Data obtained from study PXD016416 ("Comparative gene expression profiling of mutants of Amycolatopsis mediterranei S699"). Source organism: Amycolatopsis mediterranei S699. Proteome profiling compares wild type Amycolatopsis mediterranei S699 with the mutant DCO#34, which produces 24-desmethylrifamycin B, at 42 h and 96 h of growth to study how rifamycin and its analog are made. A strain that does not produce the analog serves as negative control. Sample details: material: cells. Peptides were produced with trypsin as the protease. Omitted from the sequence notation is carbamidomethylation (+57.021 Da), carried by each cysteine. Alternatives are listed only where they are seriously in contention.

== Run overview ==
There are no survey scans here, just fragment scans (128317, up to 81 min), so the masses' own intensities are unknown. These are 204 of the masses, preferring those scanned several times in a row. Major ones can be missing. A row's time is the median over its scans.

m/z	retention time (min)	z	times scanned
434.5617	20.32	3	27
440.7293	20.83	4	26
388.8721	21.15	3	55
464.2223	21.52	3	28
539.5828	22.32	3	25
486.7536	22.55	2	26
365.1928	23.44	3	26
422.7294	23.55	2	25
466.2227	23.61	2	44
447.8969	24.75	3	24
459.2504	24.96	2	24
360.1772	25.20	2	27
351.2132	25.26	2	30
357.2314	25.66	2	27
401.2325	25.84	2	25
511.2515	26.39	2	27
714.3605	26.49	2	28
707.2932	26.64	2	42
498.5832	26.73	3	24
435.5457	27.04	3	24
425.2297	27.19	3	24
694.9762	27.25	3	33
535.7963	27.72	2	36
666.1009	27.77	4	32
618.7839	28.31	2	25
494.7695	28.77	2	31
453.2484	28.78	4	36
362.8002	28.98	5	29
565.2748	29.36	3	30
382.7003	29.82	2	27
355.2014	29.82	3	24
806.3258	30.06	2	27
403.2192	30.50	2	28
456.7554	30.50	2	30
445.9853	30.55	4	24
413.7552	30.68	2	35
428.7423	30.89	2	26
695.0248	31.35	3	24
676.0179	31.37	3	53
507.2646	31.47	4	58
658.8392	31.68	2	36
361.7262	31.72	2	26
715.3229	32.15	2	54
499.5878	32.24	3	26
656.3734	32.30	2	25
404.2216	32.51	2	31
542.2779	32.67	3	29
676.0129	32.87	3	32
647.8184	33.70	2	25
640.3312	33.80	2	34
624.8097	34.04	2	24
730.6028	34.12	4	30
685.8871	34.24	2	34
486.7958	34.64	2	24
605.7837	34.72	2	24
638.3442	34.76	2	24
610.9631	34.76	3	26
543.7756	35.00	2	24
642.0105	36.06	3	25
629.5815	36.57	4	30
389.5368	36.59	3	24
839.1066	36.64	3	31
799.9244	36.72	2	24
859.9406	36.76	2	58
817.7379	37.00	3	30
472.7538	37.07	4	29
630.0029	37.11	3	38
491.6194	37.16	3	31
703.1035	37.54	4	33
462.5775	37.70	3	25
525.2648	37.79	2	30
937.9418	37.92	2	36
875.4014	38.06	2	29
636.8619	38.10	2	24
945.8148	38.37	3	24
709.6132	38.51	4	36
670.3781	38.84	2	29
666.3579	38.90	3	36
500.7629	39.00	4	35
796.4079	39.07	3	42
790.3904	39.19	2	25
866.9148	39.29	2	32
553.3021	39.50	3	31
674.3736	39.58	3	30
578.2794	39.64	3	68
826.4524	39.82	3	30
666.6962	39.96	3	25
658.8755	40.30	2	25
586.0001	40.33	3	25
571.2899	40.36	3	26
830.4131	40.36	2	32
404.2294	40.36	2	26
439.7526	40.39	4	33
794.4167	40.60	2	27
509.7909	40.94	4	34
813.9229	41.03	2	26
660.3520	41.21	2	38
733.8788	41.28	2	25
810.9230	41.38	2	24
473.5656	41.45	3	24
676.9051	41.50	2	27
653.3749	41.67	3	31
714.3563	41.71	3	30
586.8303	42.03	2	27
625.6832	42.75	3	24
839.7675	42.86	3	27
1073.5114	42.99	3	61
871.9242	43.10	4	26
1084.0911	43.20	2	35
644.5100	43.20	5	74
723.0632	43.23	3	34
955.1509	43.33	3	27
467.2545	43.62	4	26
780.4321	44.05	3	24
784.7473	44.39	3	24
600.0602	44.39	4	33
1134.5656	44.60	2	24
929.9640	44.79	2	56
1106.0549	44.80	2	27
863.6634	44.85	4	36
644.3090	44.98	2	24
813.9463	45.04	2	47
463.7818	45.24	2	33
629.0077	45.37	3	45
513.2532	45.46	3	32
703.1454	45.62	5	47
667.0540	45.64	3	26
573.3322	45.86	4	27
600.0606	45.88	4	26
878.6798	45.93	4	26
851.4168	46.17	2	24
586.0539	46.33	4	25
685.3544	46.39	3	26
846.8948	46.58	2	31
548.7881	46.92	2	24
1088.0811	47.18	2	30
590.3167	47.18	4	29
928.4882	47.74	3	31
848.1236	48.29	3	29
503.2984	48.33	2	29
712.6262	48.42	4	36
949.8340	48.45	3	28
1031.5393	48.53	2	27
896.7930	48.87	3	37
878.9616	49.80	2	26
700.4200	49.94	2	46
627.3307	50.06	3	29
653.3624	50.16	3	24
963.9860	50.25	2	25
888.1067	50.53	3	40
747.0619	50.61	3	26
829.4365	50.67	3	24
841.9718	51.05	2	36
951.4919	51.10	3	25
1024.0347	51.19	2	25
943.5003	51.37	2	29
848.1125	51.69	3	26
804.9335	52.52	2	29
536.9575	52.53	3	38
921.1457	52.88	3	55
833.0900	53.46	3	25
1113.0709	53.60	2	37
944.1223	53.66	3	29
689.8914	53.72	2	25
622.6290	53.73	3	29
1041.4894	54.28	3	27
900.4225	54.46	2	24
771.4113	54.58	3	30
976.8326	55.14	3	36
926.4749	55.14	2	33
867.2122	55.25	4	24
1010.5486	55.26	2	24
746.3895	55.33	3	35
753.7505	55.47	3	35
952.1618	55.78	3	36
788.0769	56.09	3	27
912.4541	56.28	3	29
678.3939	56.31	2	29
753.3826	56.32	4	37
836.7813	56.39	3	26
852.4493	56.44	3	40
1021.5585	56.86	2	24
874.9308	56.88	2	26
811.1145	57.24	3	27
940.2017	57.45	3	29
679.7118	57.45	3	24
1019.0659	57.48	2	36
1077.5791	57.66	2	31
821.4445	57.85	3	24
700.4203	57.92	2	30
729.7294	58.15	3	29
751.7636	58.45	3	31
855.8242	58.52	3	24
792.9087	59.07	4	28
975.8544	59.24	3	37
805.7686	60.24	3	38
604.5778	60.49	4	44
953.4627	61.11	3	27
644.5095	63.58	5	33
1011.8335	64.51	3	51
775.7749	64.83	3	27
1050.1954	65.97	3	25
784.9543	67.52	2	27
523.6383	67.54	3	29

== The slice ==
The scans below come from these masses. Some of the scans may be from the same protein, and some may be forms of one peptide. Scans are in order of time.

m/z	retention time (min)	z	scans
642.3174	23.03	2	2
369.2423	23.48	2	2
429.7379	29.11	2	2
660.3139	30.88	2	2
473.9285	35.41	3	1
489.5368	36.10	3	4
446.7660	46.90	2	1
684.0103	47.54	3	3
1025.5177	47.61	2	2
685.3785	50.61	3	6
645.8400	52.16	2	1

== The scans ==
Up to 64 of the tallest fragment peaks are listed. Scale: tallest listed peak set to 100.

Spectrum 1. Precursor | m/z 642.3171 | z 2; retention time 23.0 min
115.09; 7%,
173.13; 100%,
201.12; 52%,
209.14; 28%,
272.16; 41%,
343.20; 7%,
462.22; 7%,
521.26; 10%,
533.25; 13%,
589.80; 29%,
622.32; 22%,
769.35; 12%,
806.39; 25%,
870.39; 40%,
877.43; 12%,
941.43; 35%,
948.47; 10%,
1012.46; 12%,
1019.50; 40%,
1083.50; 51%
Ions assigned: y5 (521.26), y6 (622.32), y7 (769.35), y8 (870.39), y9 (941.43), y10 (1012.46), y11 (1083.50), b2 (201.12), b3 (272.16), b4 (343.20), y8-CH4SO (806.39), y9-CH4SO (877.43), y9-H2O++ (462.22), y10-CH4SO (948.47), y11-CH4SO (1019.50), y11-H2O++ (533.25), a2 (173.13)
Likeliest peptide: TVAAATM[Oxidation]TTSGTR (99%)

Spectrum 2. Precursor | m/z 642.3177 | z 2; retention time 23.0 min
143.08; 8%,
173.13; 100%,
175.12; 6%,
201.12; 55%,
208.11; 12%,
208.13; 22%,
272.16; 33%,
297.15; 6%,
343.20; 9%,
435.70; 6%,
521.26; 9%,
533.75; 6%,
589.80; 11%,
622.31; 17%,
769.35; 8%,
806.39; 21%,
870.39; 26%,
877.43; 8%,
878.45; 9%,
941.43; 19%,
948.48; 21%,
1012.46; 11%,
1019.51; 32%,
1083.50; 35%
The same precursor as scan 1 and at about the same time. Recurring here: scan 1's b4, y5, y6, y7, y8, y9, y10 and y11.
Ions assigned: y1 (175.12), y5 (521.26), y6 (622.31), y7 (769.35), y8 (870.39), y8++ (435.70), y9 (941.43), y10 (1012.46), y11 (1083.50), b2 (201.12), b3 (272.16), b4 (343.20), y8-CH4SO (806.39), y9-CH4SO (877.43), y10-CH4SO (948.48), y11-CH4SO (1019.51), y11-NH3++ (533.75), a2 (173.13), AA internal (143.08)
Likeliest peptide: TVAAATM[Oxidation]TTSGTR (99%)

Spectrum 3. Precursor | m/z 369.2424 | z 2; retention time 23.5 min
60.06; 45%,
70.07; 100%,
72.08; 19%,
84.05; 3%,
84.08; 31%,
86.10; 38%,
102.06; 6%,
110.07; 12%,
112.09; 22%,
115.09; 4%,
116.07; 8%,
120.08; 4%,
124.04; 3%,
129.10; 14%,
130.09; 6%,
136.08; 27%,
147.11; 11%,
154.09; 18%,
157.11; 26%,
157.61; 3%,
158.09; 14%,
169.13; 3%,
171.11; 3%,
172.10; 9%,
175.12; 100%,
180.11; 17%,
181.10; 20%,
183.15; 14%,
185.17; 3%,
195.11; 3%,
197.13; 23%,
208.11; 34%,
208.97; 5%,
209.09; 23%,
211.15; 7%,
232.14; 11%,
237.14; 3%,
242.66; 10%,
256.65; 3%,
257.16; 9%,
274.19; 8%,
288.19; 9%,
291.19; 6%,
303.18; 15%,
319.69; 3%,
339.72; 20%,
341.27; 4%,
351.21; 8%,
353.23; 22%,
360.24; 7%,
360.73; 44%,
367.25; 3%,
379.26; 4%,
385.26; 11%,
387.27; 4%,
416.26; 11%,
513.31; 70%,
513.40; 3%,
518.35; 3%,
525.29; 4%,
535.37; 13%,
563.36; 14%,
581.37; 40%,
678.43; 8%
Ions assigned: nothing assigned
Likeliest peptide: unidentified

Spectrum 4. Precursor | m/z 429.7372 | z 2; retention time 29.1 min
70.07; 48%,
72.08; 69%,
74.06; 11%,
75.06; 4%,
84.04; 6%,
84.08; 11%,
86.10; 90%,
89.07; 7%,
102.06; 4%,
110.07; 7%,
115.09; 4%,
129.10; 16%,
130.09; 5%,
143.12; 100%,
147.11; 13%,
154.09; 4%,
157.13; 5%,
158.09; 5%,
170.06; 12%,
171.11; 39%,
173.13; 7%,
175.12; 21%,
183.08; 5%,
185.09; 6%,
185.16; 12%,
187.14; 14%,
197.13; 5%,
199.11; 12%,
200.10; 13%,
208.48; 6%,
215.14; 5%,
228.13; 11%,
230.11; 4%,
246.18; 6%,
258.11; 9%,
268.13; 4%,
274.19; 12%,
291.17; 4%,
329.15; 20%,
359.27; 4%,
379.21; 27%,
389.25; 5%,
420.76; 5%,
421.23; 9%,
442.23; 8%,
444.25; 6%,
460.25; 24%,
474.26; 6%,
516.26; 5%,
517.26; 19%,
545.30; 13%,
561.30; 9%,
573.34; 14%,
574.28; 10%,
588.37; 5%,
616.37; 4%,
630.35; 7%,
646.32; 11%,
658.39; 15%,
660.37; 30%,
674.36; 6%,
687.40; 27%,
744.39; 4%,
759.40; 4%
Ions assigned: y1 (175.12), y2 (274.19), y4 (460.25), y5 (573.34), y6 (660.37), y7++ (379.21), b2 (199.11), y1-NH3 (158.09), b3-H2O (268.13), a1 (74.06), a2 (171.11), parent-NH3++ (421.23), PS internal (185.09), imm P (70.07), imm V (72.08), imm E-H2O (84.04), imm L/I (86.10), imm E (102.06)
Likeliest peptide: TPSIGEVR (99%)

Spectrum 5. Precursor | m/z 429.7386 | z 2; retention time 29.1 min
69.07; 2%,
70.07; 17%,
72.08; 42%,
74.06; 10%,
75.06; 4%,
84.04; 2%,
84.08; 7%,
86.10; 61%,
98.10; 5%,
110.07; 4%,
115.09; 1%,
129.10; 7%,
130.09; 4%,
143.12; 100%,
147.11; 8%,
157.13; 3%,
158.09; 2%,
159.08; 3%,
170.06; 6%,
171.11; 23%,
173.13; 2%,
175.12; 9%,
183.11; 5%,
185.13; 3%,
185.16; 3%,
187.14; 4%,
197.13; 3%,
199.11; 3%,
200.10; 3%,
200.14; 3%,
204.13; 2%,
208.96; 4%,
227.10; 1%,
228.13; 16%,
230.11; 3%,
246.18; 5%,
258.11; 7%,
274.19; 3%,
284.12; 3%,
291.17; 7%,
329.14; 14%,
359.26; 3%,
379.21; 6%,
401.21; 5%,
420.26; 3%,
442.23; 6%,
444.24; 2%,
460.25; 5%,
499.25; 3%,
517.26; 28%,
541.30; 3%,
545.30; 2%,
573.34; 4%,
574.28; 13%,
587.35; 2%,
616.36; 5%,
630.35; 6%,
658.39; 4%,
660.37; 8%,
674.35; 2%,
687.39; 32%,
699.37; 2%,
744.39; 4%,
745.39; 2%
Same precursor as scan 4 and at about the same time. The peaks in common include scan 4's b2, y1, y2, y4, y5, y6 and y7++.
Ions assigned: y1 (175.12), y2 (274.19), y4 (460.25), y5 (573.34), y6 (660.37), y7++ (379.21), b2 (199.11), y1-NH3 (158.09), a1 (74.06), a2 (171.11), imm P (70.07), imm V (72.08), imm E-H2O (84.04), imm L/I (86.10)
Likeliest peptide: TPSIGEVR (99%)

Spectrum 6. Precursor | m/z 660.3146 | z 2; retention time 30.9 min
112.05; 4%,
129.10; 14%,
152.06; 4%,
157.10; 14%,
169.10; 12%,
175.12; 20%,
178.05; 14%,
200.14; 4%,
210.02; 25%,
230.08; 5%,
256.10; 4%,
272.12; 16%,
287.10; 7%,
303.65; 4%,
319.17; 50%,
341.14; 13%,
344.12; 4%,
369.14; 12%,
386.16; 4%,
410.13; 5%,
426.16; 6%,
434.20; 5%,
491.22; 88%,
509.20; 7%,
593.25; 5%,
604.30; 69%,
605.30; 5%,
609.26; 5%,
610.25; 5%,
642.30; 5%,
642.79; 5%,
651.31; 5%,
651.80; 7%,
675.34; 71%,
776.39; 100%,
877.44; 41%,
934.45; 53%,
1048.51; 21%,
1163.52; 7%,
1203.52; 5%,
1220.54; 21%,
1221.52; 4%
Ions assigned: y1 (175.12), y3 (319.17), y4 (434.20), y5 (491.22), y6 (604.30), y7 (675.34), y8 (776.39), y9 (877.44), y10 (934.45), y11 (1048.51), y12 (1163.52), y13 (1220.54), b2 (157.10), b3 (272.12), b4 (386.16), y13-NH3 (1203.52), b4-NH3 (369.14), b5-NH3 (426.16), a2 (129.10), parent-H2O++ (651.31), parent-NH3++ (651.80), DN internal (230.08), GDN internal (287.10), GDNG internal (344.12)
Likeliest peptide: VGDNGTTALGDGSR (99%)

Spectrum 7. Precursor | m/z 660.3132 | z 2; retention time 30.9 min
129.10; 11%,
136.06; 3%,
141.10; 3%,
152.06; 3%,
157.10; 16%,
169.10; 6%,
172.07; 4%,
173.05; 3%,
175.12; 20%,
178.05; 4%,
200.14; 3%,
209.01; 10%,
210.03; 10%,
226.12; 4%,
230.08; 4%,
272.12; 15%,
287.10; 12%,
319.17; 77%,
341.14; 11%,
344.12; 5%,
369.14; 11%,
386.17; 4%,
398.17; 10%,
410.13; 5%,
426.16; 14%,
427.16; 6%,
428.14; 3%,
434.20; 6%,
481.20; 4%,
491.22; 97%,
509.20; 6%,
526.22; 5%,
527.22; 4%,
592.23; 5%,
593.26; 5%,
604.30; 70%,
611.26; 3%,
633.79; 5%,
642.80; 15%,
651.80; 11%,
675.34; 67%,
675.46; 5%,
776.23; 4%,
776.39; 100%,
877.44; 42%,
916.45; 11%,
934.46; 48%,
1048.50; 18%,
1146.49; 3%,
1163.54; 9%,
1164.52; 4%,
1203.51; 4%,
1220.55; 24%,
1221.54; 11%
Same precursor as scan 6 and at about the same time. Shared peaks include scan 6's y5, y6, y7, y8, y9, y10, y11 and y13.
Ions assigned: y1 (175.12), y3 (319.17), y4 (434.20), y5 (491.22), y6 (604.30), y7 (675.34), y8 (776.39), y9 (877.44), y10 (934.46), y11 (1048.50), y13 (1220.55), b2 (157.10), b3 (272.12), b4 (386.17), y10-H2O (916.45), y12-NH3 (1146.49), y13-NH3 (1203.51), b4-NH3 (369.14), b5-NH3 (426.16), b6-H2O (526.22), a2 (129.10), parent-NH3++ (651.80), NG internal (172.07), GD internal (173.05), DN internal (230.08), GDN internal (287.10), GDNG internal (344.12)
Likeliest peptide: VGDNGTTALGDGSR (99%)

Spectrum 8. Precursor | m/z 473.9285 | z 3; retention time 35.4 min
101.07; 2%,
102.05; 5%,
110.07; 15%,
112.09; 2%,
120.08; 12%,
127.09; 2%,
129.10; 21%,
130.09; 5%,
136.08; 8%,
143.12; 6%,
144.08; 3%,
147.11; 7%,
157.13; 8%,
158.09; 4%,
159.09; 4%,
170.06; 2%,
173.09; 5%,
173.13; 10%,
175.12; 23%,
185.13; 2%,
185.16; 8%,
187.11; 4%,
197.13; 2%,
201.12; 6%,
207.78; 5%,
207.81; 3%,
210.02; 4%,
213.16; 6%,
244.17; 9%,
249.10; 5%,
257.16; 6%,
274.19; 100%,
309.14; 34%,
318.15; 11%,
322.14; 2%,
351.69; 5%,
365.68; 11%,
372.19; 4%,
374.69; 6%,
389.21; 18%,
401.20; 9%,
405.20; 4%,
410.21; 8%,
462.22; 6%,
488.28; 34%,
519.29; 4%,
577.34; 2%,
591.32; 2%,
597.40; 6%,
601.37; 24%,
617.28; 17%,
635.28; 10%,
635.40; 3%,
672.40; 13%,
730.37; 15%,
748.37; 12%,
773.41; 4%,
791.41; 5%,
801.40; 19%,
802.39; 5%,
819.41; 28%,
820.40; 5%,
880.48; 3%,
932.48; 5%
Ions assigned: y1 (175.12), y2 (274.19), y3 (389.21), y4 (488.28), y5 (601.37), y6 (672.40), y10++ (577.34), b5 (635.28), b5++ (318.15), b6 (748.37), b6++ (374.69), b7 (819.41), b7++ (410.21), b8 (932.48), y1-NH3 (158.09), y2-NH3 (257.16), y3-NH3 (372.19), b2-H2O (249.10), b3-H2O (405.20), b5-H2O (617.28), b5-H2O++ (309.14), b6-H2O++ (365.68), b7-H2O (801.40), b7-H2O++ (401.20), a1 (102.05), LA-CO internal (157.13), LA internal (185.13), IV-CO internal (185.16), IV internal (213.16), imm H (110.07), imm R-NH3 (112.09)
Likeliest peptide: EHRPDLAIVDVR (99%)

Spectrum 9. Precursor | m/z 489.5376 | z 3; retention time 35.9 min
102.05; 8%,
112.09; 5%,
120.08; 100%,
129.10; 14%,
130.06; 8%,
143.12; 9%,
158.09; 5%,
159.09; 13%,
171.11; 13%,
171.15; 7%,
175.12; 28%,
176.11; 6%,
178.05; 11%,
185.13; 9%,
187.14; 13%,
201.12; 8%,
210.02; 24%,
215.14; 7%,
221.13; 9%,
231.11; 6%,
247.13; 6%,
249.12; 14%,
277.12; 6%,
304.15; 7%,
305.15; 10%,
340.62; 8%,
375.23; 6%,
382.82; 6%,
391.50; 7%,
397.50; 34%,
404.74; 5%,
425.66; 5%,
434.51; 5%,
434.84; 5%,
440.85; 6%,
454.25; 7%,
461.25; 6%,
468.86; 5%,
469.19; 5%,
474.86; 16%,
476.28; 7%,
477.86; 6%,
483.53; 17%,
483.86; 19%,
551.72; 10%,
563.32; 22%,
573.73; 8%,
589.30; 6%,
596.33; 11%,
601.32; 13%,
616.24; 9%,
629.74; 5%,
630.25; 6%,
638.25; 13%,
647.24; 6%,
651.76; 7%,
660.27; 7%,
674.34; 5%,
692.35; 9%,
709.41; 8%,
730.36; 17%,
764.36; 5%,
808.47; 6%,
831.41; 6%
Ions assigned: nothing assigned
Likeliest peptide: unknown

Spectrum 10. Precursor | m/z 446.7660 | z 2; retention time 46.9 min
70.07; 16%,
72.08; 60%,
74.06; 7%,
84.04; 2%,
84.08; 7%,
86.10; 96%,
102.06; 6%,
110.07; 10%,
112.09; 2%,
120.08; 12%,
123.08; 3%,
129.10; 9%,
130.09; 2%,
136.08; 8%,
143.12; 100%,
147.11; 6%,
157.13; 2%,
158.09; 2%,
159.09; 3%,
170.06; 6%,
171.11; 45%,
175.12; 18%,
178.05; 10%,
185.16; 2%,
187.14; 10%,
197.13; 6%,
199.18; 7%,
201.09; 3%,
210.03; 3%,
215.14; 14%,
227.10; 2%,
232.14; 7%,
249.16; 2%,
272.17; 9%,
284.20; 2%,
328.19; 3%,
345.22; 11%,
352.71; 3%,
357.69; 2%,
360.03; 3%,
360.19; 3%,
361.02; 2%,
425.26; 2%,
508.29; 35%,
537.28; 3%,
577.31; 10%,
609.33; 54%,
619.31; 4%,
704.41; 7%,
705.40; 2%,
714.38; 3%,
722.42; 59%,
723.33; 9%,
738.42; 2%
Ions assigned: y1 (175.12), y2 (232.14), y3 (345.22), y4 (508.29), y5 (609.33), y6 (722.42), b2 (171.11), b3 (284.20), y1-NH3 (158.09), y3-NH3 (328.19), y6-H2O (704.41), y6-NH3 (705.40), y6-H2O++ (352.71), a2 (143.12), LT-CO internal (187.14), LT-H2O internal (197.13), LT internal (215.14), imm V (72.08), imm T (74.06), imm L/I (86.10), imm R-NH3 (112.09), imm Y (136.08)
Likeliest peptide: AVLTYLGR (99%)

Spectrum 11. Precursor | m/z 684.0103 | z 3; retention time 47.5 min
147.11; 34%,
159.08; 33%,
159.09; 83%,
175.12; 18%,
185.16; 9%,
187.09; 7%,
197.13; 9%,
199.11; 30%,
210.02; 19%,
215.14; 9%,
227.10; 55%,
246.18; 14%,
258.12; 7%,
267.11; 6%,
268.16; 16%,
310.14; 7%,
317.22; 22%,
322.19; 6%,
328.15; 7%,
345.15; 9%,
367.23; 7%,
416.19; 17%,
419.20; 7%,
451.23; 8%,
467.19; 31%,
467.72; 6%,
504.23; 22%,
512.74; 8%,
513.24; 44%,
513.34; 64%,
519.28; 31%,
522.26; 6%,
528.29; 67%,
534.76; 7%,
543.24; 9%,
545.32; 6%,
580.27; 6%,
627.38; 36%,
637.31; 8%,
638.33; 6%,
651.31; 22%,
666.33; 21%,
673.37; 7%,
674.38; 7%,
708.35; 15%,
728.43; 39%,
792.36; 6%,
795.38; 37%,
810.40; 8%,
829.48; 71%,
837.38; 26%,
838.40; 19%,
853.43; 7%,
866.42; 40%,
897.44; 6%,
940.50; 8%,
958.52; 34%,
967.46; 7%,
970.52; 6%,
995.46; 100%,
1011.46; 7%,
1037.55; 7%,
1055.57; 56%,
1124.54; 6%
Ions assigned: y1 (147.11), y2 (246.18), y3 (317.22), y5 (513.34), y6 (627.38), y7 (728.43), y8 (829.48), y9 (958.52), y10 (1055.57), y10++ (528.29), y16++ (853.43), b2 (159.08), b3 (345.15), b4 (416.19), b6 (666.33), b7 (795.38), b8 (866.42), b9 (995.46), y9-H2O (940.50), y10-H2O++ (519.28), a9 (967.46), PV internal (197.13), EP-CO internal (199.11), EP internal (227.10), AW internal (258.12), HE internal (267.11), PVA internal (268.16), PET-H2O internal (310.14), ALH internal (322.19), PET internal (328.15), PVAV internal (367.23), ALHE internal (451.23), HEAE internal (467.19), PETTN internal (543.24), imm W (159.09)
Likeliest peptide: SAWALHEAEPETTNPVAVK (99%)

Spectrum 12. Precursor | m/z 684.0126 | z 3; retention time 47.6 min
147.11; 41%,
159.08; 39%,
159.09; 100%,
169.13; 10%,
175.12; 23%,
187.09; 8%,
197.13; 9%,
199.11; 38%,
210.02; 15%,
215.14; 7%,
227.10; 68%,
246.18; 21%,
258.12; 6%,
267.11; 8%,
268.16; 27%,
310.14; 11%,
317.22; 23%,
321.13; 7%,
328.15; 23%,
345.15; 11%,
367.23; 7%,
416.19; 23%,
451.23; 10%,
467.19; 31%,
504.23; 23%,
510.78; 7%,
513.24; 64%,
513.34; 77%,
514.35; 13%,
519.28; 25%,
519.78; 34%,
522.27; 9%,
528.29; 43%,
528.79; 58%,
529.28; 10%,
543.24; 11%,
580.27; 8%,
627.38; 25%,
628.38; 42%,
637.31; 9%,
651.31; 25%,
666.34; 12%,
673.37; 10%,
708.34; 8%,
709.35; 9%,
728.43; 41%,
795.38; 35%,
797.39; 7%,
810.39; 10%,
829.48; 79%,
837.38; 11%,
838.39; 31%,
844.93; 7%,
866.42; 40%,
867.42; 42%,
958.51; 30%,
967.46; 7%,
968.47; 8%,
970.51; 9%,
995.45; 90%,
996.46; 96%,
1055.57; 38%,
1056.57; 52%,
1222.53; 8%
Same precursor as scan 11 and at about the same time. Recurring here: scan 11's y3, y5, y6, y7, y8, y9, y10 and y10++.
Ions assigned: y1 (147.11), y2 (246.18), y3 (317.22), y5 (513.34), y6 (627.38), y7 (728.43), y8 (829.48), y9 (958.51), y10 (1055.57), y10++ (528.29), b2 (159.08), b3 (345.15), b4 (416.19), b5 (529.28), b6 (666.34), b7 (795.38), b8 (866.42), b9 (995.45), b16++ (867.42), y10-H2O++ (519.28), y10-NH3++ (519.78), y16-NH3++ (844.93), a9 (967.46), PV-CO internal (169.13), PV internal (197.13), EP-CO internal (199.11), EP internal (227.10), AW internal (258.12), HE internal (267.11), PVA internal (268.16), PET-H2O internal (310.14), PET internal (328.15), PVAV internal (367.23), ALHE internal (451.23), HEAE internal (467.19), PETTN internal (543.24), imm W (159.09), a9 isotope (968.47), b9 isotope (996.46)
Likeliest peptide: SAWALHEAEPETTNPVAVK (99%)

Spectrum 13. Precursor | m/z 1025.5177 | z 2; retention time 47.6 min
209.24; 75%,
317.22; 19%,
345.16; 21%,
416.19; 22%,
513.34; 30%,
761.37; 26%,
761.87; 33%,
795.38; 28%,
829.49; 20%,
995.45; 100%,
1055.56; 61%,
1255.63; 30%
Same neutral mass as scan 12, in a different charge state and at about the same time. Shared peaks include that scan's b3, b4, b7, b9, y3, y5, y8 and y10.
Ions assigned: y3 (317.22), y5 (513.34), y8 (829.49), y10 (1055.56), y12 (1255.63), y14++ (761.37), b3 (345.16), b4 (416.19), b7 (795.38), b9 (995.45), y14++ isotope (761.87)
Likeliest peptide: SAWALHEAEPETTNPVAVK (90%)

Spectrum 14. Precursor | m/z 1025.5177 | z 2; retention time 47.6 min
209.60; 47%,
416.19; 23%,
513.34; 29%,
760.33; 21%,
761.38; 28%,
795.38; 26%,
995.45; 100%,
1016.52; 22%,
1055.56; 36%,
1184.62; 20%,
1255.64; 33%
The same precursor as scan 13 and at about the same time. The peaks in common include scan 13's b4, b7, b9, y5, y10, y12 and y14++.
Ions assigned: y5 (513.34), y10 (1055.56), y11 (1184.62), y12 (1255.64), y14++ (761.38), b4 (416.19), b7 (795.38), b9 (995.45), b14-H2O++ (760.33), parent-H2O++ (1016.52)
Likeliest peptide: SAWALHEAEPETTNPVAVK (90%)

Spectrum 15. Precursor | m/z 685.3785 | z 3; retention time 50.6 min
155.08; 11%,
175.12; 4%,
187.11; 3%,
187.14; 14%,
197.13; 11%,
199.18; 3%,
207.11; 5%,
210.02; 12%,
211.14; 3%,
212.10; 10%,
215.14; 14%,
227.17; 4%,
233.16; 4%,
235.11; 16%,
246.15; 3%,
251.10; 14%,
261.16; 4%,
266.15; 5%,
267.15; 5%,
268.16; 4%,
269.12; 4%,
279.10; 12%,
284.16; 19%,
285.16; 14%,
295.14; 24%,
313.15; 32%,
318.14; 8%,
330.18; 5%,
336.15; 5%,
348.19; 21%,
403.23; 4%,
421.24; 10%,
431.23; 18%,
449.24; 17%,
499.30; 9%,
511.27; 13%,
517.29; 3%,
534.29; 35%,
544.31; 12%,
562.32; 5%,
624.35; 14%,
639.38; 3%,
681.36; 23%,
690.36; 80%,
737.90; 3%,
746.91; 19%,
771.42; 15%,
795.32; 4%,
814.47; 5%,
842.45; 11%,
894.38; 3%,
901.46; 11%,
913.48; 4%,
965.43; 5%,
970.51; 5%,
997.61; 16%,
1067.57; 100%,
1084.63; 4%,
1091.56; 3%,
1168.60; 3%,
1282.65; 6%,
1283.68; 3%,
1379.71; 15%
Ions assigned: y1 (175.12), y2 (246.15), y4 (511.27), y5 (624.35), y6 (771.42), y7 (842.45), y8 (913.48), y9 (970.51), y10 (1067.57), y10++ (534.29), y11 (1168.60), y13 (1282.65), y14 (1379.71), y14++ (690.36), y15++ (746.91), b2 (215.14), b4 (449.24), b5 (562.32), b14 (1283.68), y14-H2O++ (681.36), y15-H2O++ (737.90), b2-H2O (197.13), b3-H2O (284.16), b4-H2O (431.23), b5-H2O (544.31), a2 (187.14), a4 (421.24), PG internal (155.08), IL-CO internal (199.18), SF-CO internal (207.11), LP internal (211.14), PGG internal (212.10), IL internal (227.17), SF internal (235.11), LPG internal (268.16), PGGT internal (313.15), TSF-H2O internal (318.14), TSF internal (336.15), AAFL internal (403.23)
Likeliest peptide: LTSFILPGGTPGAAFLHQAR (99%)

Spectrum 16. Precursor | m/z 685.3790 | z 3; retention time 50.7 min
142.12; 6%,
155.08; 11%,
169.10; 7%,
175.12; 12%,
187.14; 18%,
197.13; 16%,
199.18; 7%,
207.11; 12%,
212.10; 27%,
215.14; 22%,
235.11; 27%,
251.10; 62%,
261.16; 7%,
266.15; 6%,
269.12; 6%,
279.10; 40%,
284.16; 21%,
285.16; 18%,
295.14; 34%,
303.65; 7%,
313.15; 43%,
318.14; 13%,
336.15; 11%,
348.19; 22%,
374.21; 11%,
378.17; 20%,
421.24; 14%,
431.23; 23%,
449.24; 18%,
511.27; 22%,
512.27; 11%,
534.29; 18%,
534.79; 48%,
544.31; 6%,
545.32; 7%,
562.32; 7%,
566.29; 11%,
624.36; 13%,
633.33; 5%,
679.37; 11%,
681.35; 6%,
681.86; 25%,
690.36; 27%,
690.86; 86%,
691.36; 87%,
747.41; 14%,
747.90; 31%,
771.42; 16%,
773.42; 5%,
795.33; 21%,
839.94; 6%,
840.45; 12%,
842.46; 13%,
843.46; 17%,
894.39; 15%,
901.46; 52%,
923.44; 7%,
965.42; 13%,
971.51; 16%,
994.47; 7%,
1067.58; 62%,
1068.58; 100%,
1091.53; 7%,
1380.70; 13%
The same precursor as scan 15 and at about the same time. The peaks in common include scan 15's y1, y4, y5, y6, y7, y10, y10++ and y14++.
Ions assigned: y1 (175.12), y3 (374.21), y4 (511.27), y5 (624.36), y6 (771.42), y7 (842.46), y10 (1067.58), y10++ (534.29), y14++ (690.36), b2 (215.14), b4 (449.24), b5 (562.32), y13-NH3++ (633.33), y14-H2O++ (681.35), y14-NH3++ (681.86), b2-H2O (197.13), b3-H2O (284.16), b4-H2O (431.23), b5-H2O (544.31), a2 (187.14), a4 (421.24), parent-H2O+++ (679.37), PGG internal (212.10), PGGT internal (313.15), TSF-H2O internal (318.14), TSF internal (336.15), SFI internal (348.19)
Likeliest peptide: LTSFILPGGTPGAAFLHQAR (99%)

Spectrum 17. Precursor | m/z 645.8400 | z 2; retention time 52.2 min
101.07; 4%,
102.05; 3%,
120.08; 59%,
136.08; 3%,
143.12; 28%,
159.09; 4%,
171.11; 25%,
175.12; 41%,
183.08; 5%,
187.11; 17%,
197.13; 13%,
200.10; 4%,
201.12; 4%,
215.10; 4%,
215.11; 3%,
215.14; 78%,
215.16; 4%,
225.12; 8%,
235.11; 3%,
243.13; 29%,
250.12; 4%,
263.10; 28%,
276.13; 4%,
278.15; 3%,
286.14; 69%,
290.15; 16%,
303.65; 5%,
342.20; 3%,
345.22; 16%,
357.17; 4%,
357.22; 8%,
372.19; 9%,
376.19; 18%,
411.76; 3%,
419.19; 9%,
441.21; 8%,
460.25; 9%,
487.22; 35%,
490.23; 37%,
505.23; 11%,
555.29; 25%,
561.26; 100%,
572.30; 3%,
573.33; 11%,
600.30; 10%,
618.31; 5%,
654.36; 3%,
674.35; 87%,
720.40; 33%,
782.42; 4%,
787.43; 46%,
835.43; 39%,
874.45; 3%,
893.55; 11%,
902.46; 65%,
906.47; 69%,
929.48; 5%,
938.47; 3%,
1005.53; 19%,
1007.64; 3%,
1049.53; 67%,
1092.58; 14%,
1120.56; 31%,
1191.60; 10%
Ions assigned: y1 (175.12), y3 (345.22), y4 (460.25), y5 (573.33), y6 (720.40), y7 (835.43), y8 (906.47), y9 (1005.53), y10 (1120.56), y11 (1191.60), b2 (171.11), b3 (286.14), a2 (143.12), ADVA internal (357.17), DFL internal (376.19), imm F (120.08)
Likeliest peptide: VADVADFLDAVR (99%)
Apparently also in the isolation window: ELFDLLAAEDR (2+, m/z 646.33): b2 (243.13), y2 (290.15), y3 (419.19), y4 (490.23), b4 (505.23), y5 (561.26), b5 (618.31), y6 (674.35), y7 (787.43), y8 (902.46), y9 (1049.53)

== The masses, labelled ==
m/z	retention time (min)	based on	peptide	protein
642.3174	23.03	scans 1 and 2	TVAAATM[Oxidation]TTSGTR	(S)-3-amino-2-methylpropionate transaminase (A0A9R0P5E1)
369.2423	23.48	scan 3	not assigned	-
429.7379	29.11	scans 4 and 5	TPSIGEVR	(S)-3-amino-2-methylpropionate transaminase (A0A9R0P5E1)
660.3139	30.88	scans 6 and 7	VGDNGTTALGDGSR	Corrinoid adenosyltransferase (A0A9R0UD14)
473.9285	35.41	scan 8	EHRPDLAIVDVR	Two-component system response regulator (A0A9R0NSE6)
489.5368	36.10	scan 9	not assigned	-
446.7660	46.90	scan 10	AVLTYLGR	Two-component system response regulator (A0A9R0NSE6)
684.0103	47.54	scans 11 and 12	SAWALHEAEPETTNPVAVK	Corrinoid adenosyltransferase (A0A9R0UD14)
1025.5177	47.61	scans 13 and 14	SAWALHEAEPETTNPVAVK	Corrinoid adenosyltransferase (A0A9R0UD14)
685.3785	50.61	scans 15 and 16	LTSFILPGGTPGAAFLHQAR	Corrinoid adenosyltransferase (A0A9R0UD14)
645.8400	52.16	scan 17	VADVADFLDAVR	Two-component system response regulator (A0A9R0NSE6)

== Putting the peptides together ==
- Scans 1, 2, 4 and 5: 2 peptides of (S)-3-amino-2-methylpropionate transaminase (RAM_40485, A0A9R0P5E1). These scans cover residues 130-142 and 335-342 of its 418 residues.
- Scans 6, 7, 11, 12, 13, 14, 15 and 16: 3 peptides of Corrinoid adenosyltransferase (RAM_39920, A0A9R0UD14). These scans cover residues 12-25, 114-133 and 142-160 of its 190 residues.
- Scans 8, 10 and 17: 3 peptides of Two-component system response regulator (RAM_06385, A0A9R0NSE6). These scans cover residues 43-54, 110-121 and 206-213 of its 213 residues.